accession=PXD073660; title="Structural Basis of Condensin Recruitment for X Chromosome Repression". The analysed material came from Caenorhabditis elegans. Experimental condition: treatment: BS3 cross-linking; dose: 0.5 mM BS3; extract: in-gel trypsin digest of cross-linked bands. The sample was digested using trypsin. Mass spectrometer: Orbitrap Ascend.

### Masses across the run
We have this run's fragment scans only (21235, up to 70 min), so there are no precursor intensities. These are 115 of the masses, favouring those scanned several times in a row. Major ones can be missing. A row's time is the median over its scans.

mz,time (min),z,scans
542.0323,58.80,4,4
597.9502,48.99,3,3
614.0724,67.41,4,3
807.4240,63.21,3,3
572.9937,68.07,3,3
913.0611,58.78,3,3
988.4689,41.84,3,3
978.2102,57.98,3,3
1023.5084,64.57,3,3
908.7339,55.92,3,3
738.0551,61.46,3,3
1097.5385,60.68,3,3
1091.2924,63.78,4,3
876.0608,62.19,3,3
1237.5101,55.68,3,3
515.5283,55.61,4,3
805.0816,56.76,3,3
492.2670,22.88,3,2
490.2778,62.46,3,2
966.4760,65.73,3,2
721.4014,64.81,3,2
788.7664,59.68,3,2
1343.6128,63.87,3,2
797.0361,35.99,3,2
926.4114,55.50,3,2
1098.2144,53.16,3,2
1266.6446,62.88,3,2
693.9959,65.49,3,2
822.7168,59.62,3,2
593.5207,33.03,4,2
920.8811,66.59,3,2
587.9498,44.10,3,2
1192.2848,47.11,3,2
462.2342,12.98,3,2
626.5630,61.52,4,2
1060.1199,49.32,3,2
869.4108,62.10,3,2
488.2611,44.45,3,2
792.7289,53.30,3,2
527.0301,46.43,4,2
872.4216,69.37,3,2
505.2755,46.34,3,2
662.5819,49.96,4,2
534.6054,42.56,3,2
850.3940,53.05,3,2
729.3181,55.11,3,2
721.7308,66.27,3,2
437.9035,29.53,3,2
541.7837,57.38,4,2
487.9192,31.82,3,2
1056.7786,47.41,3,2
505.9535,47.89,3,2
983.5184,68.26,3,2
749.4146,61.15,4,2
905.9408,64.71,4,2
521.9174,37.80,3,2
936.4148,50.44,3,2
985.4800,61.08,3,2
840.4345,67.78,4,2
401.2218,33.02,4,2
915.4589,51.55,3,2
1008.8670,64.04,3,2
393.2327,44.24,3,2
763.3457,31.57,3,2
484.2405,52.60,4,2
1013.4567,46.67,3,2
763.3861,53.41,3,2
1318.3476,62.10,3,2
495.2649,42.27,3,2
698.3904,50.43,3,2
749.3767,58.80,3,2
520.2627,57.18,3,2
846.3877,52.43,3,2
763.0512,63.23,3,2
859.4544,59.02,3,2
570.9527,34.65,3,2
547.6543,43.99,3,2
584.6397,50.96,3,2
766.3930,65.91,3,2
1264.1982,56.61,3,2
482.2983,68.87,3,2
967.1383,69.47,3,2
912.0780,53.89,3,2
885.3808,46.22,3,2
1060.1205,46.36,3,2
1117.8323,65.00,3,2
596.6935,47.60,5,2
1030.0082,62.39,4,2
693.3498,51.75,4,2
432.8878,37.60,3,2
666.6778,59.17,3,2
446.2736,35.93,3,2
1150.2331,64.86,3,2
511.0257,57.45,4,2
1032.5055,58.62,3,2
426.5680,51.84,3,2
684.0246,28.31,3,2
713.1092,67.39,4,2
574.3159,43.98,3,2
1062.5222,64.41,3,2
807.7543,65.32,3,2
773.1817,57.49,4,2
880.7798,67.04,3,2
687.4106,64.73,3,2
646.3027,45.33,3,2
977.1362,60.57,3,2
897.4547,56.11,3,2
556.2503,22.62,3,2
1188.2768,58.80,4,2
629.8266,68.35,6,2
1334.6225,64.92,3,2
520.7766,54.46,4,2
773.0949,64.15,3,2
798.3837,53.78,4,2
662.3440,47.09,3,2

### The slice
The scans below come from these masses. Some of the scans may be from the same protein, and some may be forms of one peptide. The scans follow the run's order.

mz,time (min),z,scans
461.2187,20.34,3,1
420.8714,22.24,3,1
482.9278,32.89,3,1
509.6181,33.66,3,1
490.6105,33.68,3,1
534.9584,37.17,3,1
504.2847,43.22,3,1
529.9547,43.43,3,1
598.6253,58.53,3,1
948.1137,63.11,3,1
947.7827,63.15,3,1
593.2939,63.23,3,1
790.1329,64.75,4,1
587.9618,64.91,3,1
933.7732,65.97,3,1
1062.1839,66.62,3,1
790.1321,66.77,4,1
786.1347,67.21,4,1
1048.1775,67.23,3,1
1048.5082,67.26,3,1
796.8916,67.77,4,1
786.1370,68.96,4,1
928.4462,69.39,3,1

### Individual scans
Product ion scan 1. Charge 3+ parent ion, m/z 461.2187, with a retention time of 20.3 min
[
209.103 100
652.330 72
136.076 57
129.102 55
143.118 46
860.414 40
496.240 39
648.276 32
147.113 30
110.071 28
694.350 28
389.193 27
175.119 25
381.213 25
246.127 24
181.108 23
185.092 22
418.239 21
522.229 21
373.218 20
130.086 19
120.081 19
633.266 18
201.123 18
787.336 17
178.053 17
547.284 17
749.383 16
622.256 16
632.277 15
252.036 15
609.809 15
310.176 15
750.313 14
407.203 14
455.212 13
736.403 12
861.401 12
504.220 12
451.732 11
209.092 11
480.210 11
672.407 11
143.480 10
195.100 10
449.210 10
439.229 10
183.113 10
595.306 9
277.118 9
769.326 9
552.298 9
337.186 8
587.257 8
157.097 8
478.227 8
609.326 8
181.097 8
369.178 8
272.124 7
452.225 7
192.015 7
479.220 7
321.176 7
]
Explained peaks:
* 147.113 = y1+ +K
* 310.176 = y2+ +Y
* 381.213 = y3+ +A
* 496.240 = y4+ +D
* 595.306 = y5+ +V
* 652.330 = y6+ +G
* 749.383 = y7+ +P
* 860.414 = y8+ +Q[Ammonia-loss]
* 209.103 = b2+ +HA
* 407.203 = b4+ +PT
* 522.229 = b5+ +D
* 633.266 = b6+ +Q[Ammonia-loss]
* 787.336 = b8+ +PG
* 129.102 = y1-H2O+
* 130.086 = y1-NH3+
* 478.227 = y4-H2O+
* 389.193 = b4-H2O+
* 195.100 = b4-H2O++
* 504.220 = b5-H2O+
* 769.326 = b8-H2O+
* 181.108 = a2+
* 455.212 = prec-H2O+++
* 157.097 = internal-GV
* 181.097 = internal-Q[Ammonia-loss]P-CO
* 209.092 = internal-Q[Ammonia-loss]P
* 272.124 = internal-GVD
* 369.178 = internal-PGVD
* 110.071 = immonium H
* 136.076 = immonium Y
Putative peptide: HAPTDQ[Ammonia-loss]PGVDAYK (confidence 0.75)
From: Condensin complex subunit capg-1 (capg-1, G5EFJ4), if the peptide is right

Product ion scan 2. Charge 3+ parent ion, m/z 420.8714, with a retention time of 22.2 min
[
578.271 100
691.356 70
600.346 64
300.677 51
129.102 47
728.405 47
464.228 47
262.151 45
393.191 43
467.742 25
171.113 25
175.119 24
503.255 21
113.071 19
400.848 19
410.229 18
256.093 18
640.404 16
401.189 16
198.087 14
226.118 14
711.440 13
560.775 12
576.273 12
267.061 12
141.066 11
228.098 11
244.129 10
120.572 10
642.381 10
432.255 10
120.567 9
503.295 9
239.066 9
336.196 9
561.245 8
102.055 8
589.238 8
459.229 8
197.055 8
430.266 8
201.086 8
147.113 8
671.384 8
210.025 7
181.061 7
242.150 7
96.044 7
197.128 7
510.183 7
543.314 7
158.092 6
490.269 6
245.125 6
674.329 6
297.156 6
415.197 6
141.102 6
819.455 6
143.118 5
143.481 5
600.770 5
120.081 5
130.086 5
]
Explained peaks:
* 175.119 = y1+ +R
* 262.151 = y2+ +S
* 393.191 = y3+ +M
* 464.228 = y4+ +A
* 578.271 = y5+ +N
* 691.356 = y6+ +I
* 819.455 = y7+ +K
* 410.229 = y7++
* 467.742 = y8++ +D
* 560.775 = y10++ +DA
* 141.066 = b1+ +[Delta:H(2)C(2)]-N
* 256.093 = b2+ +D
* 158.092 = y1-NH3+
* 245.125 = y2-NH3+
* 561.245 = y5-NH3+
* 674.329 = y6-NH3+
* 459.229 = y8-NH3++
* 239.066 = b2-NH3+
* 113.071 = a1+
* 228.098 = a2+
* 415.197 = prec-NH3+++
* 244.129 = internal-DK
Putative peptide: [Delta:H(2)C(2)]-NDADKINAMSR (confidence 0.85)
From: Condensin complex subunit capg-1 (capg-1, G5EFJ4)

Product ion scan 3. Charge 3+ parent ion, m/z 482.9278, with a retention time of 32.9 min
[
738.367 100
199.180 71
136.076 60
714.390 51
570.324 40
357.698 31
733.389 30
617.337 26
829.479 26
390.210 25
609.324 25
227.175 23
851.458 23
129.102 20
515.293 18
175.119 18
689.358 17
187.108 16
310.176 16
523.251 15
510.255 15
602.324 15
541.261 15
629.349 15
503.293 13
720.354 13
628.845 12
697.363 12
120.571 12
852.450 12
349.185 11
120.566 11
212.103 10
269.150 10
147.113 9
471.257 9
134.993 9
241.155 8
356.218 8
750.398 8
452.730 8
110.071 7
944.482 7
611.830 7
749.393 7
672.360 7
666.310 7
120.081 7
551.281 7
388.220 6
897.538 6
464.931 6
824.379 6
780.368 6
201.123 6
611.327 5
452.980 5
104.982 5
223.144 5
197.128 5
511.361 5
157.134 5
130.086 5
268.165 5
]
Explained peaks:
* 175.119 = y1+ +R
* 390.210 = y3+ +SQ
* 503.293 = y4+ +I
* 617.337 = y5+ +N
* 714.390 = y6+ +P
* 357.698 = y6++
* 471.257 = b4+
* 570.324 = b5+ +V
* 733.389 = b6+ +Y
* 944.482 = b8+ +PN
* 697.363 = y6-NH3+
* 349.185 = y6-NH3++
* 136.076 = immonium Y
Putative peptide: KNLDVYPNISQR (confidence 0.99)
From: Condensin complex subunit capg-1 (capg-1, G5EFJ4)

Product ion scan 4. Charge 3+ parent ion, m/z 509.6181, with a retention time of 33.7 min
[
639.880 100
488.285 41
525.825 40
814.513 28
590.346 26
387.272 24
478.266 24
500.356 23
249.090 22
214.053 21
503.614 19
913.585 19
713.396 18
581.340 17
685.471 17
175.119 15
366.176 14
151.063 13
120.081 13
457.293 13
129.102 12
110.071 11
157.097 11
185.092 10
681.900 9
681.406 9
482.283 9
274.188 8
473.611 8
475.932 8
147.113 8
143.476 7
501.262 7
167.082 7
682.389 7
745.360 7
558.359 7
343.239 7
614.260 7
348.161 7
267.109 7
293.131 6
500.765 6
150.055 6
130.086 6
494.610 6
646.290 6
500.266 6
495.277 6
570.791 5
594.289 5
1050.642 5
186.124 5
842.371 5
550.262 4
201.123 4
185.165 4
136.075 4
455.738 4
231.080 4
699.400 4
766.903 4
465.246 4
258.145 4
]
Explained peaks:
* 175.119 = y1+ +R
* 274.188 = y2+ +V
* 387.272 = y3+ +L
* 500.356 = y4+ +I
* 685.471 = y5+ +K[Carbamidomethyl]
* 343.239 = y5++
* 814.513 = y6+ +E
* 913.585 = y7+ +V
* 457.293 = y7++
* 1050.642 = y8+ +H
* 525.825 = y8++
* 590.346 = y9++ +E
* 639.880 = y10++ +V
* 713.396 = y11++ +M[Oxidation]
* 475.932 = y11+++
* 249.090 = b2+ +TM[Oxidation]
* 348.161 = b3+ +V
* 614.260 = b5+ +EH
* 842.371 = b7+ +VE
* 570.791 = b9++ +K[Carbamidomethyl]I
* 581.340 = y9-H2O++
* 185.092 = b2-CH4SO+
* 231.080 = b2-H2O+
* 550.262 = b5-CH4SO+
* 488.285 = prec-CH4SO+++
* 503.614 = prec-H2O+++
* 267.109 = internal-EH
* 366.176 = internal-VEH
* 465.246 = internal-VEHV
* 110.071 = immonium H
Putative peptide: TM[Oxidation]VEHVEK[Carbamidomethyl]ILVR (confidence 0.90)
From: Condensin complex subunit capg-1 (capg-1, G5EFJ4)

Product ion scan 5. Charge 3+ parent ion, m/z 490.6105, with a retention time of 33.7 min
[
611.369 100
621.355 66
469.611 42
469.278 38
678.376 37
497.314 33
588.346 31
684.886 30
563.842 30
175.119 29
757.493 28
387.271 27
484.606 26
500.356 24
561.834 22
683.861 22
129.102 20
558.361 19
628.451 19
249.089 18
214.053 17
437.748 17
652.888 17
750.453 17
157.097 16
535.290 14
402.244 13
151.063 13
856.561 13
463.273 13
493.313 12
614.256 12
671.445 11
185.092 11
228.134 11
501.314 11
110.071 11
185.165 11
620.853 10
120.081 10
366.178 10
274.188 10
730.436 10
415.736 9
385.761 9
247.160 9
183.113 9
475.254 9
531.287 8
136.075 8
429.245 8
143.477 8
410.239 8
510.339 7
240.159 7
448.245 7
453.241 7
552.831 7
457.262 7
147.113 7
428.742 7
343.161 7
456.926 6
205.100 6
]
Against scan 4, the neutral mass is about 57.02 Da lighter. Recurring here: that scan's b2+, b5+, y1+, y2+, y3+ and y4+. Moved by the same mass, divided by the ion's charge: that scan's y5+ to 628.451, y6+ to 757.493, y7+ to 856.561, y8++ to 497.314, y9++ to 561.834.
Explained peaks:
* 175.119 = y1+ +R
* 274.188 = y2+ +V
* 387.271 = y3+ +L
* 500.356 = y4+ +I
* 628.451 = y5+ +K
* 757.493 = y6+ +E
* 856.561 = y7+ +V
* 497.314 = y8++ +H
* 561.834 = y9++ +E
* 611.369 = y10++ +V
* 684.886 = y11++ +M[Oxidation]
* 456.926 = y11+++
* 249.089 = b2+ +TM[Oxidation]
* 614.256 = b5+ +VEH
* 552.831 = y9-H2O++
* 652.888 = y11-CH4SO++
* 185.092 = b2-CH4SO+
* 469.278 = prec-CH4SO+++
* 484.606 = prec-H2O+++
* 366.178 = internal-VEH
* 110.071 = immonium H
* 457.262 = y11+++ iso1
* 469.611 = prec-CH4SO+++ iso1
Putative peptide: TM[Oxidation]VEHVEKILVR (confidence 0.99)
From: Condensin complex subunit capg-1 (capg-1, G5EFJ4)

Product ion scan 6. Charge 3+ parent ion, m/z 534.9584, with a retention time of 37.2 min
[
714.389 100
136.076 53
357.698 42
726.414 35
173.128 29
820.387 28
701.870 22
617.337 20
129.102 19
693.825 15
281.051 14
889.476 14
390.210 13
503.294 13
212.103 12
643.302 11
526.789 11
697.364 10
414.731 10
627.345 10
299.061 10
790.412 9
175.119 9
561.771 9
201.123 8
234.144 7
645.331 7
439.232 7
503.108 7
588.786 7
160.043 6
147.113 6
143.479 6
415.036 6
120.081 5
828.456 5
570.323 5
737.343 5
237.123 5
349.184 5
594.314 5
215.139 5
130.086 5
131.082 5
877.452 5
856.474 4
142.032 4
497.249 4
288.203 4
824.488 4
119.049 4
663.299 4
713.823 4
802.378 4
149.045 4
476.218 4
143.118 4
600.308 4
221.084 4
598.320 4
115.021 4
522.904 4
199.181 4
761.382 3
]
Explained peaks:
* 175.119 = y1+ +R
* 390.210 = y3+ +SQ
* 503.294 = y4+ +I
* 617.337 = y5+ +N
* 714.389 = y6+ +P
* 357.698 = y6++
* 877.452 = y7+ +Y
* 439.232 = y7++
* 627.345 = b5+
* 726.414 = b6+ +V
* 889.476 = b7+ +Y
* 600.308 = y5-NH3+
* 697.364 = y6-NH3+
* 349.184 = y6-NH3++
* 173.128 = internal-IS-CO
* 201.123 = internal-IS
* 212.103 = internal-PN
* 136.076 = immonium Y
Putative peptide: VK[Carbamidomethyl]NLDVYPNISQR (confidence 0.30) / [Carbamidomethyl]-VKNLDVYPNISQR (confidence 0.25) / VKNLD[Carbamidomethyl]VYPNISQR (confidence 0.10)
Localization is not certain.
From: Condensin complex subunit capg-1 (capg-1, G5EFJ4), if the peptide is right

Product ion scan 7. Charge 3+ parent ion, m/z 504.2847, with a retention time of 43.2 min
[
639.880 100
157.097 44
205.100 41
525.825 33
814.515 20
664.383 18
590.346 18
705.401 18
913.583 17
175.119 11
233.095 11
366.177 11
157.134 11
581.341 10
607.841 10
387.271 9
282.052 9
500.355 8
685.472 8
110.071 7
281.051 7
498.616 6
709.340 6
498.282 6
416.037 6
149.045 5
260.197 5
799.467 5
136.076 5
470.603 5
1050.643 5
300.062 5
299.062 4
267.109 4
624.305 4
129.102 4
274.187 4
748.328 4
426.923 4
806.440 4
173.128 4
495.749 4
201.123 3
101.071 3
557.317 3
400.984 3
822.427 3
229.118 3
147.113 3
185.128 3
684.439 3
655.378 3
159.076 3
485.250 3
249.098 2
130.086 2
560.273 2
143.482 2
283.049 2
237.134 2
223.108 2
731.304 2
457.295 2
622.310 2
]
Compared with scan 4, this peptide measures about 16.00 Da lighter. Recurring here: that scan's y5+, y6+, y7+, y7++, y8+, y8++, y9++ and y10++. Shifted by that mass, divided by the ion's charge: that scan's b2+ to 233.095, y11++ to 705.401, y11+++ to 470.603.
Explained peaks:
* 175.119 = y1+ +R
* 274.187 = y2+ +V
* 387.271 = y3+ +L
* 500.355 = y4+ +I
* 685.472 = y5+ +K[Carbamidomethyl]
* 814.515 = y6+ +E
* 913.583 = y7+ +V
* 457.295 = y7++
* 1050.643 = y8+ +H
* 525.825 = y8++
* 590.346 = y9++ +E
* 639.880 = y10++ +V
* 426.923 = y10+++
* 705.401 = y11++ +M
* 470.603 = y11+++
* 233.095 = b2+ +TM
* 581.341 = y9-H2O++
* 205.100 = a2+
* 498.282 = prec-H2O+++
* 201.123 = internal-VE-CO
* 229.118 = internal-VE
* 237.134 = internal-HV
* 249.098 = internal-EH-H2O
* 267.109 = internal-EH
* 366.177 = internal-VEH
* 110.071 = immonium H
* 498.616 = prec-H2O+++ iso1
Putative peptide: TMVEHVEK[Carbamidomethyl]ILVR (confidence 0.90)
From: Condensin complex subunit capg-1 (capg-1, G5EFJ4)

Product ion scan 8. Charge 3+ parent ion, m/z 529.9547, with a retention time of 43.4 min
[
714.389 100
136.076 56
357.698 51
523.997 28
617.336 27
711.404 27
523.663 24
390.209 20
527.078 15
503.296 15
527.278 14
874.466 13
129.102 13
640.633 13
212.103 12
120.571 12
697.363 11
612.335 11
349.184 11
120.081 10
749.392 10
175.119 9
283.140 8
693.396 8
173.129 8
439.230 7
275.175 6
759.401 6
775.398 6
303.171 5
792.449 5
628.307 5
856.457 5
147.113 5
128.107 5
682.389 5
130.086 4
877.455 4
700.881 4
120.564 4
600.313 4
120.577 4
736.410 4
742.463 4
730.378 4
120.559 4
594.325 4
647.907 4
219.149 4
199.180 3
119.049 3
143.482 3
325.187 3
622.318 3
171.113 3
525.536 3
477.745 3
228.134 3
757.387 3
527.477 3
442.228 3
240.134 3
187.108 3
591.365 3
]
Against scan 3, this peptide measures about 141.08 Da heavier. The peaks in common include that scan's y1+, y3+, y4+, y5+, y6+ and y6++. Shifted by that mass: that scan's b4+ to 612.335 (b5+ here), b5+ to 711.404 (b6+ here), b6+ to 874.466 (b7+ here).
Explained peaks:
* 175.119 = y1+ +R
* 390.209 = y3+ +SQ
* 503.296 = y4+ +I
* 617.336 = y5+ +N
* 714.389 = y6+ +P
* 357.698 = y6++
* 877.455 = y7+ +Y
* 439.230 = y7++
* 612.335 = b5+
* 711.404 = b6+ +V
* 874.466 = b7+ +Y
* 600.313 = y5-NH3+
* 697.363 = y6-NH3+
* 349.184 = y6-NH3++
* 594.325 = b5-H2O+
* 693.396 = b6-H2O+
* 856.457 = b7-H2O+
* 477.745 = b8-NH3++
* 212.103 = internal-PN
* 228.134 = internal-NL
* 325.187 = internal-PNI
* 442.228 = internal-NLDV
* 136.076 = immonium Y
Putative peptide: [Acetyl]-VKNLDVYPNISQR (confidence 0.55)
From: Condensin complex subunit capg-1 (capg-1, G5EFJ4), if the peptide is right

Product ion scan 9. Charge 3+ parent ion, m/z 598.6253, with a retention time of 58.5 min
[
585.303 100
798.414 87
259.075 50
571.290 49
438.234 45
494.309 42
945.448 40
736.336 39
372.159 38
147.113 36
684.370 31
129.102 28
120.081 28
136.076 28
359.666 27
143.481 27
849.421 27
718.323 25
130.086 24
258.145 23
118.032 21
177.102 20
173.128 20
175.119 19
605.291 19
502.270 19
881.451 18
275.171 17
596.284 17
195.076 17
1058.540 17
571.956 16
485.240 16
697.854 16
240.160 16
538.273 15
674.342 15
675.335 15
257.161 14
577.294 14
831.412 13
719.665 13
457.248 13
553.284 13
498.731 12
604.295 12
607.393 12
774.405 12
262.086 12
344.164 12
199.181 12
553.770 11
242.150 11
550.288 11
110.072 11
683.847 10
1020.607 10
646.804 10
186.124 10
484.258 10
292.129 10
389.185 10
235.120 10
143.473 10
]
Explained peaks:
* 147.113 = y1+ +K
* 275.171 = y2+ +Q
* 438.234 = y3+ +Y
* 585.303 = y4+ +F
* 684.370 = y5+ +V
* 798.414 = y6+ +N
* 945.448 = y7+ +M[Oxidation]
* 1058.540 = y8+ +L
* 605.291 = b5+
* 736.336 = b6+ +M
* 849.421 = b7+ +L
* 129.102 = y1-H2O+
* 130.086 = y1-NH3+
* 257.161 = y2-H2O+
* 258.145 = y2-NH3+
* 881.451 = y7-CH4SO+
* 718.323 = b6-H2O+
* 831.412 = b7-H2O+
* 577.294 = prec-CH4SO+++
* 262.086 = internal-M[Oxidation]N
* 292.129 = internal-YQ
* 120.081 = immonium F
* 136.076 = immonium Y
Putative peptide: QM[Dioxidation]LISMLM[Oxidation]NVFYQK (confidence 0.65) / QMLISM[Dioxidation]LM[Oxidation]NVFYQK (confidence 0.20)
Localization is not certain.
From: Condensin complex subunit capg-1 (capg-1, G5EFJ4)

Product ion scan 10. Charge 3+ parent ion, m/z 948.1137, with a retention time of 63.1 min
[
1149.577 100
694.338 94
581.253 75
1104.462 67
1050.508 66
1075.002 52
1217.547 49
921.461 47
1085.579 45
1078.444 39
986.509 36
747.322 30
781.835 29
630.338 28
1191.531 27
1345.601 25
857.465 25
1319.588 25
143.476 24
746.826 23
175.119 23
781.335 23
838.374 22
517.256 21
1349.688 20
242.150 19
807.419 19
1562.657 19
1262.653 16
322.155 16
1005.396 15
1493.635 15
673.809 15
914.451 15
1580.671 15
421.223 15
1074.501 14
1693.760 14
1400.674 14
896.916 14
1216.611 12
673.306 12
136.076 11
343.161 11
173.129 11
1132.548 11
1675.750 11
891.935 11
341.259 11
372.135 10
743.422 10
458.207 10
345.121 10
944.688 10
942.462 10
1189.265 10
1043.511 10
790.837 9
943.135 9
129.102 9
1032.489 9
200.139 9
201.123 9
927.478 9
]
Explained peaks: none
Putative peptide: unidentified

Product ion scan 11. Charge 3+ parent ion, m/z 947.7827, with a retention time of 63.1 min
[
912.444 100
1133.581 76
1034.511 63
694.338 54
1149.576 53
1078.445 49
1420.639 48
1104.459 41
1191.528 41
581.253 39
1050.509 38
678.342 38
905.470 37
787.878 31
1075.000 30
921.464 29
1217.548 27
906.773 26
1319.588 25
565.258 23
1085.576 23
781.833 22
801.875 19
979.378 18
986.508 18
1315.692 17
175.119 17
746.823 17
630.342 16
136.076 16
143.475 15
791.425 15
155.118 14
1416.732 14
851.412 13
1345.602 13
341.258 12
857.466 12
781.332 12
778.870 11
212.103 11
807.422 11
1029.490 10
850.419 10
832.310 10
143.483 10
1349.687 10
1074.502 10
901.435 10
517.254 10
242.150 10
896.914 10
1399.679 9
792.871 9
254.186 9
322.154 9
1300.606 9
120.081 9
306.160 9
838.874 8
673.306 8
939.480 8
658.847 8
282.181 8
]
Explained peaks: none
Putative peptide: no reliable match

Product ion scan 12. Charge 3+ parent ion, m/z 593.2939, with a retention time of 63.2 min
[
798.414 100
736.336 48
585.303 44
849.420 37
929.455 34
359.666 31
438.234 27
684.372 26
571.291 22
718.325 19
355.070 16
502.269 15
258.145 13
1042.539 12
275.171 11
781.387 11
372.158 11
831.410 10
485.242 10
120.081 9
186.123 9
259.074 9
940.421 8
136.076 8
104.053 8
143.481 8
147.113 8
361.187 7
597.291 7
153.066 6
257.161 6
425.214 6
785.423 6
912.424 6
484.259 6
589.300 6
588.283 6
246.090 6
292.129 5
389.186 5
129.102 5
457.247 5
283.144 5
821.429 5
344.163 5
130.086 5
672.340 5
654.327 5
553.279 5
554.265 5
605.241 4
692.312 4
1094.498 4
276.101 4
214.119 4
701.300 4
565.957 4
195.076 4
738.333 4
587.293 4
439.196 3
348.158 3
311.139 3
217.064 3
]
Explained peaks:
* 147.113 = y1+ +K
* 275.171 = y2+ +Q
* 438.234 = y3+ +Y
* 585.303 = y4+ +F
* 684.372 = y5+ +V
* 798.414 = y6+ +N
* 929.455 = y7+ +M
* 1042.539 = y8+ +L
* 276.101 = b2+ +QM[Oxidation]
* 389.186 = b3+ +L
* 502.269 = b4+ +I
* 589.300 = b5+ +S
* 736.336 = b6+ +M[Oxidation]
* 849.420 = b7+ +L
* 1094.498 = b9+ +MN
* 129.102 = y1-H2O+
* 130.086 = y1-NH3+
* 257.161 = y2-H2O+
* 258.145 = y2-NH3+
* 781.387 = y6-NH3+
* 912.424 = y7-NH3+
* 259.074 = b2-NH3+
* 372.158 = b3-NH3+
* 484.259 = b4-H2O+
* 485.242 = b4-NH3+
* 571.291 = b5-H2O+
* 672.340 = b6-CH4SO+
* 718.325 = b6-H2O+
* 785.423 = b7-CH4SO+
* 831.410 = b7-H2O+
* 361.187 = a3+
* 821.429 = a7+
* 587.293 = prec-H2O+++
* 186.123 = internal-NV-CO
* 214.119 = internal-NV
* 246.090 = internal-MN
* 283.144 = internal-FY-CO
* 292.129 = internal-YQ
* 311.139 = internal-FY
* 348.158 = internal-ISM[Oxidation]
* 439.196 = internal-FYQ
* 104.053 = immonium M
* 120.081 = immonium F
* 136.076 = immonium Y
Putative peptide: QM[Oxidation]LISM[Oxidation]LMNVFYQK (confidence 0.99)
From: Condensin complex subunit capg-1 (capg-1, G5EFJ4)

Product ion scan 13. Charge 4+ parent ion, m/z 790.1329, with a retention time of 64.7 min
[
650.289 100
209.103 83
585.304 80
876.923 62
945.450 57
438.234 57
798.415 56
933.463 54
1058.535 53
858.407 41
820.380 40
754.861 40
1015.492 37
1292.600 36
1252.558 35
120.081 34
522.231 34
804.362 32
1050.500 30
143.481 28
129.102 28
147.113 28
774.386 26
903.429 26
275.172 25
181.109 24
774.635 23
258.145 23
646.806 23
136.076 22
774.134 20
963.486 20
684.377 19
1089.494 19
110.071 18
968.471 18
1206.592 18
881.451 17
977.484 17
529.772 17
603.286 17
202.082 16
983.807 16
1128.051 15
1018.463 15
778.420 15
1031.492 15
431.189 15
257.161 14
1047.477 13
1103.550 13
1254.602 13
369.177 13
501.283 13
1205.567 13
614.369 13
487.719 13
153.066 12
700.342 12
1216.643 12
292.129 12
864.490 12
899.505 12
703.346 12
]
Against scan 12, this peptide measures about 1379.64 Da heavier. Recurring here: scan 12's y1+, y2+, y3+, y4+, y5+ and y6+.
Explained peaks:
* 147.113 = y1+ +K
* 275.172 = y2+ +Q
* 438.234 = y3+ +Y
* 585.304 = y4+ +F
* 684.377 = y5+ +V
* 798.415 = y6+ +N
* 945.450 = y7+ +M[Oxidation]
* 1058.535 = y8+ +L
* 529.772 = y8++
* 1205.567 = y9+ +M[Oxidation]
* 603.286 = y9++
* 1292.600 = y10+ +S
* 646.806 = y10++
* 703.346 = y11++ +I
* 1128.051 = y18++
* 983.807 = y25+++
* 209.103 = b2+ +HA
* 522.231 = b5+ +PTD
* 650.289 = b6+ +Q
* 804.362 = b8+ +PG
* 903.429 = b9+ +V
* 1018.463 = b10+ +D
* 1089.494 = b11+ +A
* 1252.558 = b12+ +Y
* 754.861 = b14++ +KQ
* 820.380 = b15++ +M
* 876.923 = b16++ +L
* 933.463 = b17++ +I
* 1050.500 = b19++ +SM[Oxidation]
* 858.407 = b23+++
* 129.102 = y1-H2O+
* 257.161 = y2-H2O+
* 258.145 = y2-NH3+
* 881.451 = y7-CH4SO+
* 968.471 = b18-NH3++
* 181.109 = a2+
* 774.134 = prec-CH4SO++++
* 292.129 = internal-YQ
* 369.177 = internal-PGVD
* 501.283 = internal-KQML
* 110.071 = immonium H
* 120.081 = immonium F
* 136.076 = immonium Y
* 774.386 = prec-CH4SO++++ iso1
* 774.635 = prec-CH4SO++++ iso2
Putative peptide: HAPTDQPGVDAYKQMLISM[Oxidation]LM[Oxidation]NVFYQK (confidence 0.99)
From: Condensin complex subunit capg-1 (capg-1, G5EFJ4)

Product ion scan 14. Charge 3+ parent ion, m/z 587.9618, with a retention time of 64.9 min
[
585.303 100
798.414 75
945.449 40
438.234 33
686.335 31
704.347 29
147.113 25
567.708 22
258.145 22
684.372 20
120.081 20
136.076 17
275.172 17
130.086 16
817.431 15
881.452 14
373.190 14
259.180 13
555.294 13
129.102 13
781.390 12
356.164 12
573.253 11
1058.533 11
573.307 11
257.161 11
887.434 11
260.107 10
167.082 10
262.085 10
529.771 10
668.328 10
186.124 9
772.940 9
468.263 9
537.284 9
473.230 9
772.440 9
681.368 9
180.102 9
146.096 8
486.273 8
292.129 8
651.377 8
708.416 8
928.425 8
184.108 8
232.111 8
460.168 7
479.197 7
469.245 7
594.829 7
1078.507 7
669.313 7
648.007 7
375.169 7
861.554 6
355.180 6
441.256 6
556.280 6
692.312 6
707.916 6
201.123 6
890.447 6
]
Against scan 12, this peptide measures about 16.00 Da lighter. The peaks in common include that scan's y1+, y2+, y3+, y4+, y5+ and y6+. Shifted by that mass: that scan's b2+ to 260.107, b3+ to 373.190, b4+ to 486.273, b5+ to 573.307, b9+ to 1078.507.
Explained peaks:
* 147.113 = y1+ +K
* 275.172 = y2+ +Q
* 438.234 = y3+ +Y
* 585.303 = y4+ +F
* 684.372 = y5+ +V
* 798.414 = y6+ +N
* 945.449 = y7+ +M[Oxidation]
* 473.230 = y7++
* 1058.533 = y8+ +L
* 529.771 = y8++
* 260.107 = b2+ +QM
* 373.190 = b3+ +L
* 486.273 = b4+ +I
* 573.307 = b5+ +S
* 704.347 = b6+ +M
* 817.431 = b7+ +L
* 1078.507 = b9+ +M[Oxidation]N
* 129.102 = y1-H2O+
* 130.086 = y1-NH3+
* 257.161 = y2-H2O+
* 258.145 = y2-NH3+
* 781.390 = y6-NH3+
* 881.452 = y7-CH4SO+
* 928.425 = y7-NH3+
* 355.180 = b3-H2O+
* 356.164 = b3-NH3+
* 468.263 = b4-H2O+
* 469.245 = b4-NH3+
* 555.294 = b5-H2O+
* 556.280 = b5-NH3+
* 686.335 = b6-H2O+
* 232.111 = a2+
* 201.123 = internal-IS
* 262.085 = internal-M[Oxidation]N
* 292.129 = internal-YQ
* 375.169 = internal-LM[Oxidation]N
* 479.197 = internal-SMLM[Oxidation]
* 120.081 = immonium F
* 136.076 = immonium Y
Putative peptide: QMLISMLM[Oxidation]NVFYQK (confidence 0.99)
From: Condensin complex subunit capg-1 (capg-1, G5EFJ4)

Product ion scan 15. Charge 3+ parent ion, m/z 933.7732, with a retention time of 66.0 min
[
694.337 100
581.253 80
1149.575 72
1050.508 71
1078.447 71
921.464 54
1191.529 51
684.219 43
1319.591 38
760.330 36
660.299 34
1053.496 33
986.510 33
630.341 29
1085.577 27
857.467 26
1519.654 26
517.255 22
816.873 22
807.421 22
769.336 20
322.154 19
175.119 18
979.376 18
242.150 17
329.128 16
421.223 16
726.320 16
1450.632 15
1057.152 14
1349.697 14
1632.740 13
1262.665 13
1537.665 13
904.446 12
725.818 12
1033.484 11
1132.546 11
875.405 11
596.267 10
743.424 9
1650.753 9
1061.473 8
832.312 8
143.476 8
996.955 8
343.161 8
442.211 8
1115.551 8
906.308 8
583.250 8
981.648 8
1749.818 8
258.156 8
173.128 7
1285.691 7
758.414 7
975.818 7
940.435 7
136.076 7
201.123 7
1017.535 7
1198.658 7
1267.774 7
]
Explained peaks:
* 175.119 = y1+ +R
* 322.154 = y2+ +M[Oxidation]
* 421.223 = y3+ +V
* 581.253 = y4+ +C[Carbamidomethyl]
* 694.337 = y5+ +I
* 807.421 = y6+ +I
* 921.464 = y7+ +N
* 1050.508 = y8+ +E
* 1149.575 = y9+ +V
* 1262.665 = y10+ +I
* 1349.697 = y11+ +S
* 832.312 = b7+
* 979.376 = b8+ +F
* 1078.447 = b9+ +V
* 1191.529 = b10+ +L
* 596.267 = b10++
* 1319.591 = b11+ +Q
* 660.299 = b11++
* 1450.632 = b12+ +M
* 725.818 = b12++
* 1537.665 = b13+ +S
* 769.336 = b13++
* 1650.753 = b14+ +I
* 1749.818 = b15+ +V
* 875.405 = b15++
* 996.955 = b17++ +EN
* 1053.496 = b18++ +I
* 258.156 = y2-CH4SO+
* 517.255 = y4-CH4SO+
* 630.341 = y5-CH4SO+
* 743.424 = y6-CH4SO+
* 857.467 = y7-CH4SO+
* 904.446 = y7-NH3+
* 986.510 = y8-CH4SO+
* 1033.484 = y8-NH3+
* 1085.577 = y9-CH4SO+
* 1132.546 = y9-NH3+
* 1198.658 = y10-CH4SO+
* 1285.691 = y11-CH4SO+
* 1519.654 = b13-H2O+
* 760.330 = b13-H2O++
* 1632.740 = b14-H2O+
* 816.873 = b14-H2O++
* 173.128 = internal-SI-CO
* 201.123 = internal-SI
* 242.150 = internal-LQ
* 343.161 = internal-VEN
* 136.076 = immonium Y
* 726.320 = b12++ iso1
Putative peptide: ADYEDHTFVLQMSIVENIIC[Carbamidomethyl]VM[Oxidation]R (confidence 0.99)
From: Condensin complex subunit capg-1 (capg-1, G5EFJ4)

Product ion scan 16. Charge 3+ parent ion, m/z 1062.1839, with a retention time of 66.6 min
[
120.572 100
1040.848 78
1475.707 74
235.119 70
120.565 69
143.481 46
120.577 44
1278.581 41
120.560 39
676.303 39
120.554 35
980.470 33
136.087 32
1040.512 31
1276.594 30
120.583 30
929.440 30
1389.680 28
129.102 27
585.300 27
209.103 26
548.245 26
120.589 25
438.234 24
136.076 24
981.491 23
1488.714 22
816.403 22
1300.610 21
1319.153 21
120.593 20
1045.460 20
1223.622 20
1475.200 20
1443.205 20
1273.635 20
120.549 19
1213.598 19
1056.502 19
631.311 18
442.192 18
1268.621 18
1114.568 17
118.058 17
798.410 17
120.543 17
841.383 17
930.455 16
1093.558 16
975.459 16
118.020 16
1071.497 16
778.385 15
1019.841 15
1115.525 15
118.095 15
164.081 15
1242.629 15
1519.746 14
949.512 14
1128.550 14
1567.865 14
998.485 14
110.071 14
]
Explained peaks: none
Putative peptide: no confident match

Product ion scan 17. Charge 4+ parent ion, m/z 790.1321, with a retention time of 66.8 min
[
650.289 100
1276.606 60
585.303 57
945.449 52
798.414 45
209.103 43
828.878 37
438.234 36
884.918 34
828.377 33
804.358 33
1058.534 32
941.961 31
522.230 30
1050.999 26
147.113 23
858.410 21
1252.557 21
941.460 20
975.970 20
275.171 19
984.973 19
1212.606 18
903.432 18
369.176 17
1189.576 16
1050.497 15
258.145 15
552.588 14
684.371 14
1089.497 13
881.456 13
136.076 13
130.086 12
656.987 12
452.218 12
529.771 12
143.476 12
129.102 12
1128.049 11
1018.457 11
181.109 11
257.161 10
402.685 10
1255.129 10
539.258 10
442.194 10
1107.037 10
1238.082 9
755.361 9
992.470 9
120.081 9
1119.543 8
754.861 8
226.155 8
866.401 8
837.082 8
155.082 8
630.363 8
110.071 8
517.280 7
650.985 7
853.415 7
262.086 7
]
The same precursor as scan 13, but 2 min later. A modification may sit on another residue here, which would move the fragments between the two sites. Shared peaks include scan 13's y3+, y4+, y5+, y6+, y7+, y8+, y8++ and y18++.
Explained peaks:
* 147.113 = y1+ +K
* 275.171 = y2+ +Q
* 438.234 = y3+ +Y
* 585.303 = y4+ +F
* 684.371 = y5+ +V
* 798.414 = y6+ +N
* 945.449 = y7+ +M[Oxidation]
* 1058.534 = y8+ +L
* 529.771 = y8++
* 1189.576 = y9+ +M
* 1276.606 = y10+ +S
* 1128.049 = y18++
* 209.103 = b2+ +HA
* 522.230 = b5+ +PTD
* 650.289 = b6+ +Q
* 804.358 = b8+ +PG
* 402.685 = b8++
* 903.432 = b9+ +V
* 452.218 = b9++
* 1018.457 = b10+ +D
* 1089.497 = b11+ +A
* 1252.557 = b12+ +Y
* 754.861 = b14++ +KQ
* 828.377 = b15++ +M[Oxidation]
* 552.588 = b15+++
* 884.918 = b16++ +L
* 941.460 = b17++ +I
* 984.973 = b18++ +S
* 656.987 = b18+++
* 1050.497 = b19++ +M
* 1107.037 = b20++ +L
* 858.410 = b23+++ +M[Oxidation]NV
* 129.102 = y1-H2O+
* 130.086 = y1-NH3+
* 257.161 = y2-H2O+
* 258.145 = y2-NH3+
* 881.456 = y7-CH4SO+
* 1212.606 = y10-CH4SO+
* 1119.543 = y18-NH3++
* 975.970 = b18-H2O++
* 181.109 = a2+
* 155.082 = internal-PG
* 262.086 = internal-M[Oxidation]N
* 369.176 = internal-PGVD
* 442.194 = internal-PTDQ
* 517.280 = internal-KQM[Oxidation]L
* 110.071 = immonium H
* 120.081 = immonium F
* 136.076 = immonium Y
* 755.361 = b14++ iso1
* 828.878 = b15++ iso1
* 941.961 = b17++ iso1
* 1050.999 = b19++ iso1
Putative peptide: HAPTDQPGVDAYKQM[Oxidation]LISMLM[Oxidation]NVFYQK (confidence 0.99)
From: Condensin complex subunit capg-1 (capg-1, G5EFJ4)

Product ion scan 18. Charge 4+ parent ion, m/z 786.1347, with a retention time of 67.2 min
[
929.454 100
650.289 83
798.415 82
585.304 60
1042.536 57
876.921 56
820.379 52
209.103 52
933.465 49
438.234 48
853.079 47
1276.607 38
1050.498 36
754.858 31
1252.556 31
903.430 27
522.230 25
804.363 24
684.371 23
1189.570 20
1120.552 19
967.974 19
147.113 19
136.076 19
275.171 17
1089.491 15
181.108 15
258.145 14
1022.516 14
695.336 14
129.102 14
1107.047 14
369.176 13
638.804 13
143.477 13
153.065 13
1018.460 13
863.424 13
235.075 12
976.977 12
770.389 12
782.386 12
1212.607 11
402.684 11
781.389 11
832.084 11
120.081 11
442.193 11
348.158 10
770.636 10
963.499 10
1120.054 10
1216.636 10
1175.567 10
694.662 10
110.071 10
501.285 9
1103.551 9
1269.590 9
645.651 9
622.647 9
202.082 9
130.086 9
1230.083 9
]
Against scan 17, this peptide measures about 15.99 Da lighter. Recurring here: scan 17's y1+, y2+, y3+, y4+, y5+, y6+, y9+ and y10+. Moved by the same mass, divided by the ion's charge: scan 17's b15++ to 820.379, b16++ to 876.921, b17++ to 933.465, b18++ to 976.977, b23+++ to 853.079.
Explained peaks:
* 147.113 = y1+ +K
* 275.171 = y2+ +Q
* 438.234 = y3+ +Y
* 585.304 = y4+ +F
* 684.371 = y5+ +V
* 798.415 = y6+ +N
* 929.454 = y7+ +M
* 1042.536 = y8+ +L
* 1189.570 = y9+ +M[Oxidation]
* 1276.607 = y10+ +S
* 638.804 = y10++
* 1120.054 = y18++
* 209.103 = b2+ +HA
* 522.230 = b5+ +PTD
* 650.289 = b6+ +Q
* 804.363 = b8+ +PG
* 402.684 = b8++
* 903.430 = b9+ +V
* 1018.460 = b10+ +D
* 1089.491 = b11+ +A
* 1252.556 = b12+ +Y
* 754.858 = b14++ +KQ
* 820.379 = b15++ +M
* 876.921 = b16++ +L
* 933.465 = b17++ +I
* 622.647 = b17+++
* 976.977 = b18++ +S
* 1050.498 = b19++ +M[Oxidation]
* 1107.047 = b20++ +L
* 853.079 = b23+++ +MNV
* 129.102 = y1-H2O+
* 130.086 = y1-NH3+
* 258.145 = y2-NH3+
* 781.389 = y6-NH3+
* 1212.607 = y10-CH4SO+
* 967.974 = b18-H2O++
* 181.108 = a2+
* 235.075 = internal-SM[Oxidation]
* 348.158 = internal-ISM[Oxidation]
* 369.176 = internal-PGVD
* 442.193 = internal-PTDQ
* 501.285 = internal-KQML
* 110.071 = immonium H
* 120.081 = immonium F
* 136.076 = immonium Y
* 1120.552 = y18++ iso1
Putative peptide: HAPTDQPGVDAYKQMLISM[Oxidation]LMNVFYQK (confidence 0.99)
From: Condensin complex subunit capg-1 (capg-1, G5EFJ4)

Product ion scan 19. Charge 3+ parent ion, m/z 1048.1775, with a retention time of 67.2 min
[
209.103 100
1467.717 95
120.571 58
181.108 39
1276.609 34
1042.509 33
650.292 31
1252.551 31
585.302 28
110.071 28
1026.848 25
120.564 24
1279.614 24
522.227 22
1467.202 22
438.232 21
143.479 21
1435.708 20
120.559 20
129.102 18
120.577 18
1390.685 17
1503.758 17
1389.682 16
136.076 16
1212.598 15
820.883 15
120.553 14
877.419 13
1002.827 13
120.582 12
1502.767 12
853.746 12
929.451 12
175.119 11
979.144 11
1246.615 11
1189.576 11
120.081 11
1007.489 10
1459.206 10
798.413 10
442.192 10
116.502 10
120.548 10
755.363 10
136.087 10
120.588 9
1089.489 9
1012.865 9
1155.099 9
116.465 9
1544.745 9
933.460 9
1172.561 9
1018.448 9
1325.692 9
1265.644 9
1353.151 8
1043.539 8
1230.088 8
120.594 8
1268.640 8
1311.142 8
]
Explained peaks:
* 438.232 = y3+ +YQK
* 585.302 = y4+ +F
* 798.413 = y6+ +NV
* 929.451 = y7+ +M
* 1189.576 = y9+ +M[Oxidation]L
* 1276.609 = y10+ +S
* 1389.682 = y11+ +I
* 1502.767 = y12+ +L
* 1311.142 = y22++
* 1467.717 = y25++ +PTD
* 209.103 = b2+ +HA
* 522.227 = b5+ +PTD
* 650.292 = b6+ +Q
* 1018.448 = b10+
* 1089.489 = b11+ +A
* 1252.551 = b12+ +Y
* 755.363 = b14++ +KQ[Deamidated]
* 820.883 = b15++ +M
* 877.419 = b16++ +L
* 1230.088 = b22++
* 1279.614 = b23++ +V
* 1353.151 = b24++ +F
* 129.102 = y1-H2O+
* 1172.561 = y9-NH3+
* 1325.692 = y11-CH4SO+
* 1435.708 = y25-CH4SO++
* 1459.206 = y25-NH3++
* 181.108 = a2+
* 1042.509 = prec-NH3+++
* 442.192 = internal-PTDQ
* 110.071 = immonium H
* 120.081 = immonium F
* 136.076 = immonium Y
* 1390.685 = y11+ iso1
* 1503.758 = y12+ iso1
Putative peptide: HAPTDQPGVDAYKQ[Deamidated]MLISM[Oxidation]LMNVFYQK (confidence 0.45) / HAPTDQPGVDAYKQMLISM[Oxidation]LMNVFYQK with an M+1 precursor (confidence 0.45)
The extra dalton could be deamidation or an isotope peak.
From: Condensin complex subunit capg-1 (capg-1, G5EFJ4)

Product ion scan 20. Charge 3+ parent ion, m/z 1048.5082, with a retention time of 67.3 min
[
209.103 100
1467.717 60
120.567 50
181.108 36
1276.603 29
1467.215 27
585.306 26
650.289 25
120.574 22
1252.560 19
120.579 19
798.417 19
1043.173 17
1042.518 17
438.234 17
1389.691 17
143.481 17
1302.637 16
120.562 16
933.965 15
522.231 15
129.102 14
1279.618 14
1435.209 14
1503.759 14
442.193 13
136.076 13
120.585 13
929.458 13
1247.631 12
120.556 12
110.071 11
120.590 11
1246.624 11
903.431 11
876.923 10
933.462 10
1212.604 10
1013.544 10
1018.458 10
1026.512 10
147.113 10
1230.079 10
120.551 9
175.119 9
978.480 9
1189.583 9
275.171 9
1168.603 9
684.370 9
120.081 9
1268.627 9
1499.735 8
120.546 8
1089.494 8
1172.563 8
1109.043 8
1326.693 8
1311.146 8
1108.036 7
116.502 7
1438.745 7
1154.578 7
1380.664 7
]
Explained peaks:
* 147.113 = y1+ +K
* 275.171 = y2+ +Q
* 438.234 = y3+ +Y
* 585.306 = y4+ +F
* 684.370 = y5+ +V
* 798.417 = y6+ +N
* 929.458 = y7+ +M
* 1189.583 = y9+ +M[Oxidation]L
* 1276.603 = y10+ +S
* 1389.691 = y11+ +I
* 1246.624 = y21++
* 1467.215 = y25++
* 978.480 = y25+++
* 209.103 = b2+ +HA
* 522.231 = b5+ +PTD
* 650.289 = b6+ +Q
* 903.431 = b9+ +PGV
* 1018.458 = b10+ +D
* 1089.494 = b11+ +A
* 1252.560 = b12+ +Y
* 1380.664 = b13+ +K
* 876.923 = b16++ +QML
* 933.462 = b17++ +I
* 1172.563 = b21++
* 129.102 = y1-H2O+
* 1212.604 = y10-CH4SO+
* 1435.209 = y25-CH4SO++
* 181.108 = a2+
* 1026.512 = prec-CH4SO+++
* 442.193 = internal-PTDQ
* 110.071 = immonium H
* 120.081 = immonium F
* 136.076 = immonium Y
* 933.965 = b17++ iso1
* 1467.717 = y25++ iso1
Putative peptide: HAPTDQPGVDAYKQMLISM[Oxidation]LMNVFYQK with an M+2 precursor (confidence 0.75) / HAPTDQPGVDAYKQMLISMLM[Oxidation]NVFYQK with an M+2 precursor (confidence 0.15)
Localization is not certain.
From: Condensin complex subunit capg-1 (capg-1, G5EFJ4)

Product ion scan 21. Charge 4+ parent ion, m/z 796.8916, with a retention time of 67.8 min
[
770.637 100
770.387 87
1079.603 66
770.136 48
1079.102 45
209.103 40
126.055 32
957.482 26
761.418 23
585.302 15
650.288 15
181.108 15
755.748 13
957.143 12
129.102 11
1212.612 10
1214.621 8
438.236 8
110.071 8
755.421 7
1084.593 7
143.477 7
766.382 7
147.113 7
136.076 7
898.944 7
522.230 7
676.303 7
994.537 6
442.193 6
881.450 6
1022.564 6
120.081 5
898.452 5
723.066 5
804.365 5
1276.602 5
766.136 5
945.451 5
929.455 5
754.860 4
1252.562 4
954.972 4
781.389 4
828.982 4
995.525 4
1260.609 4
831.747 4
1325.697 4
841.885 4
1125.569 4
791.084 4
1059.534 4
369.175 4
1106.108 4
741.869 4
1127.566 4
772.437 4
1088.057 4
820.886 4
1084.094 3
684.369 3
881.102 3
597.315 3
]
Compared with scan 13, this peptide measures about 27.03 Da heavier. The peaks in common include that scan's b5+, b6+, b8+, b12+, y1+, y3+, y4+ and y5+.
Explained peaks:
* 147.113 = y1+ +K
* 438.236 = y3+ +YQ
* 585.302 = y4+ +F
* 684.369 = y5+ +V
* 929.455 = y7+ +MN
* 1276.602 = y10+ +SM[Oxidation]L
* 881.450 = y14++
* 209.103 = b2+ +HA
* 522.230 = b5+ +PTD
* 650.288 = b6+ +Q
* 804.365 = b8+ +PG
* 1252.562 = b12+
* 841.885 = b15++ +K[Carbamyl]QM
* 954.972 = b17++ +LI
* 129.102 = y1-H2O+
* 781.389 = y6-NH3+
* 1125.569 = y9-CH4SO+
* 1212.612 = y10-CH4SO+
* 1325.697 = y11-CH4SO+
* 181.108 = a2+
* 369.175 = internal-PGVD
* 442.193 = internal-PTDQ
* 110.071 = immonium H
* 120.081 = immonium F
* 136.076 = immonium Y
Putative peptide: HAPTDQPGVDAYK[Carbamyl]QMLISM[Oxidation]LMNVFYQK (confidence 0.60) / HAPTDQPGVDAYK[Carbamyl]QMLISMLM[Oxidation]NVFYQK (confidence 0.20)
Localization is not certain.
From: Condensin complex subunit capg-1 (capg-1, G5EFJ4), if the peptide is right

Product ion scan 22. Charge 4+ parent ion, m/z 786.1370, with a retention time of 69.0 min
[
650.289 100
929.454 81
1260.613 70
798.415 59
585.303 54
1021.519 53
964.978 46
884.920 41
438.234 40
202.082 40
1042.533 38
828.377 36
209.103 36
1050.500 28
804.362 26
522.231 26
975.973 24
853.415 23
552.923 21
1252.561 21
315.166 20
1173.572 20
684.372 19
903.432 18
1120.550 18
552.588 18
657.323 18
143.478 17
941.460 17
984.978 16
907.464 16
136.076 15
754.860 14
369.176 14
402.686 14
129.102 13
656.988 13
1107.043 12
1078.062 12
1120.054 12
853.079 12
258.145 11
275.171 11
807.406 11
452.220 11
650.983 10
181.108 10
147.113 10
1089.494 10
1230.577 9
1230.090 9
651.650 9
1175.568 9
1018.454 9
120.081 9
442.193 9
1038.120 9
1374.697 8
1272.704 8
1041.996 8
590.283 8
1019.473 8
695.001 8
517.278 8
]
The same precursor as scan 18, but 2 min later. A modification may sit on another residue here, which would move the fragments between the two sites. Shared peaks include that scan's y2+, y3+, y4+, y5+, y6+, y7+, y8+ and y18++.
Explained peaks:
* 147.113 = y1+ +K
* 275.171 = y2+ +Q
* 438.234 = y3+ +Y
* 585.303 = y4+ +F
* 684.372 = y5+ +V
* 798.415 = y6+ +N
* 929.454 = y7+ +M
* 1042.533 = y8+ +L
* 1173.572 = y9+ +M
* 1260.613 = y10+ +S
* 1120.054 = y18++
* 209.103 = b2+ +HA
* 522.231 = b5+ +PTD
* 650.289 = b6+ +Q
* 804.362 = b8+ +PG
* 402.686 = b8++
* 903.432 = b9+ +V
* 452.220 = b9++
* 1018.454 = b10+ +D
* 1089.494 = b11+ +A
* 1252.561 = b12+ +Y
* 754.860 = b14++ +KQ
* 828.377 = b15++ +M[Oxidation]
* 552.588 = b15+++
* 884.920 = b16++ +L
* 590.283 = b16+++
* 941.460 = b17++ +I
* 984.978 = b18++ +S
* 656.988 = b18+++
* 1050.500 = b19++ +M
* 1107.043 = b20++ +L
* 853.079 = b23+++ +MNV
* 129.102 = y1-H2O+
* 258.145 = y2-NH3+
* 975.973 = b18-H2O++
* 181.108 = a2+
* 369.176 = internal-PGVD
* 442.193 = internal-PTDQ
* 517.278 = internal-KQM[Oxidation]L
* 120.081 = immonium F
* 136.076 = immonium Y
* 552.923 = b15+++ iso1
* 657.323 = b18+++ iso1
* 853.415 = b23+++ iso1
* 1120.550 = y18++ iso1
Putative peptide: HAPTDQPGVDAYKQM[Oxidation]LISMLMNVFYQK (confidence 0.99)
From: Condensin complex subunit capg-1 (capg-1, G5EFJ4)

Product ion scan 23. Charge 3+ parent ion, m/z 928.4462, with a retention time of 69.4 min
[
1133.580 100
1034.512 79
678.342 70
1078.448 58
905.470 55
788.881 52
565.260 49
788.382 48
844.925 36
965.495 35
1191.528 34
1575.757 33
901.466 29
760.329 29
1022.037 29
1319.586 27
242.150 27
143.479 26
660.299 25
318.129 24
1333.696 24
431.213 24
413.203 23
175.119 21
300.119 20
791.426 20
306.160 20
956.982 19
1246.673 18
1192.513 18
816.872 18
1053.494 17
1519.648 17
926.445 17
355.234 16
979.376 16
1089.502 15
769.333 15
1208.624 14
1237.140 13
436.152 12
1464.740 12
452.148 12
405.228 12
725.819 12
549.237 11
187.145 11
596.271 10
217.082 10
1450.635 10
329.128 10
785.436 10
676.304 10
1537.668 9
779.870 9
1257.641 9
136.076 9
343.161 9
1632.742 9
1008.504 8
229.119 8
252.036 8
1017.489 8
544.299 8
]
Compared with scan 15, the neutral mass is about 15.98 Da lighter. Recurring here: scan 15's b11+, b11++, b12+, b12++, b13+, b13++, b18++ and y1+. Shifted by that mass: scan 15's y4+ to 565.260, y5+ to 678.342, y6+ to 791.426, y7+ to 905.470, y8+ to 1034.512.
Explained peaks:
* 175.119 = y1+ +R
* 306.160 = y2+ +M
* 405.228 = y3+ +V
* 565.260 = y4+ +C[Carbamidomethyl]
* 678.342 = y5+ +I
* 791.426 = y6+ +I
* 905.470 = y7+ +N
* 1034.512 = y8+ +E
* 1133.580 = y9+ +V
* 1246.673 = y10+ +I
* 1333.696 = y11+ +S
* 1464.740 = y12+ +M
* 979.376 = b8+
* 1078.448 = b9+ +V
* 1191.528 = b10+ +L
* 596.271 = b10++
* 1319.586 = b11+ +Q
* 660.299 = b11++
* 1450.635 = b12+ +M
* 725.819 = b12++
* 1537.668 = b13+ +S
* 769.333 = b13++
* 1053.494 = b18++
* 1017.489 = y8-NH3+
* 1575.757 = y13-NH3+
* 788.382 = y13-NH3++
* 844.925 = y14-NH3++
* 1519.648 = b13-H2O+
* 760.329 = b13-H2O++
* 1632.742 = b14-H2O+
* 816.872 = b14-H2O++
* 229.119 = internal-VE
* 242.150 = internal-LQ
* 343.161 = internal-VEN
* 136.076 = immonium Y
* 788.881 = y13-NH3++ iso1
Putative peptide: ADYEDHTFVLQMSIVENIIC[Carbamidomethyl]VMR (confidence 0.99)
From: Condensin complex subunit capg-1 (capg-1, G5EFJ4)

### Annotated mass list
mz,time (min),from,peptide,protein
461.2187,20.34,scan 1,HAPTDQ[Ammonia-loss]PGVDAYK (uncertain),"capg-1, if the peptide is right"
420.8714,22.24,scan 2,[Delta:H(2)C(2)]-NDADKINAMSR,capg-1
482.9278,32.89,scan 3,KNLDVYPNISQR,capg-1
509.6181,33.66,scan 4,TM[Oxidation]VEHVEK[Carbamidomethyl]ILVR,capg-1
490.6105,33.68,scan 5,TM[Oxidation]VEHVEKILVR,capg-1
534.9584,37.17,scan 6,VK[Carbamidomethyl]NLDVYPNISQR (only a guess),"capg-1, if the peptide is right"
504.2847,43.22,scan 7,TMVEHVEK[Carbamidomethyl]ILVR,capg-1
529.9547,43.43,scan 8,[Acetyl]-VKNLDVYPNISQR (uncertain),"capg-1, if the peptide is right"
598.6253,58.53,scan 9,QM[Dioxidation]LISMLM[Oxidation]NVFYQK (site uncertain),capg-1
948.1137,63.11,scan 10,unassigned,-
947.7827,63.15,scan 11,unassigned,-
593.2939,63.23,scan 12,QM[Oxidation]LISM[Oxidation]LMNVFYQK,capg-1
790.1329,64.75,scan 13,HAPTDQPGVDAYKQMLISM[Oxidation]LM[Oxidation]NVFYQK,capg-1
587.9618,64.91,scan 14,QMLISMLM[Oxidation]NVFYQK,capg-1
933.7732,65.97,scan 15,ADYEDHTFVLQMSIVENIIC[Carbamidomethyl]VM[Oxidation]R,capg-1
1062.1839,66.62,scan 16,unassigned,-
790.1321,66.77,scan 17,HAPTDQPGVDAYKQM[Oxidation]LISMLM[Oxidation]NVFYQK,capg-1
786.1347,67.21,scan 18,HAPTDQPGVDAYKQMLISM[Oxidation]LMNVFYQK,capg-1
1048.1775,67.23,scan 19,HAPTDQPGVDAYKQ[Deamidated]MLISM[Oxidation]LMNVFYQK (uncertain),capg-1
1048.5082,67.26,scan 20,HAPTDQPGVDAYKQMLISM[Oxidation]LMNVFYQK with an M+2 precursor (site uncertain),capg-1
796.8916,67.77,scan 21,HAPTDQPGVDAYK[Carbamyl]QMLISM[Oxidation]LMNVFYQK (uncertain),"capg-1, if the peptide is right"
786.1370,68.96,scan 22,HAPTDQPGVDAYKQM[Oxidation]LISMLMNVFYQK,capg-1
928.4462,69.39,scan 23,ADYEDHTFVLQMSIVENIIC[Carbamidomethyl]VMR,capg-1

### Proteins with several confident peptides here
- Scans 2, 3, 4, 5, 7, 9, 12, 13, 14, 15, 17, 18, 19, 20, 22 and 23: 6 peptides of Condensin complex subunit capg-1 (capg-1, G5EFJ4). These scans cover residues 519-529, 536-547 and 549-610 of its 1153 residues. Scans 1, 6, 8 and 21 may belong here too.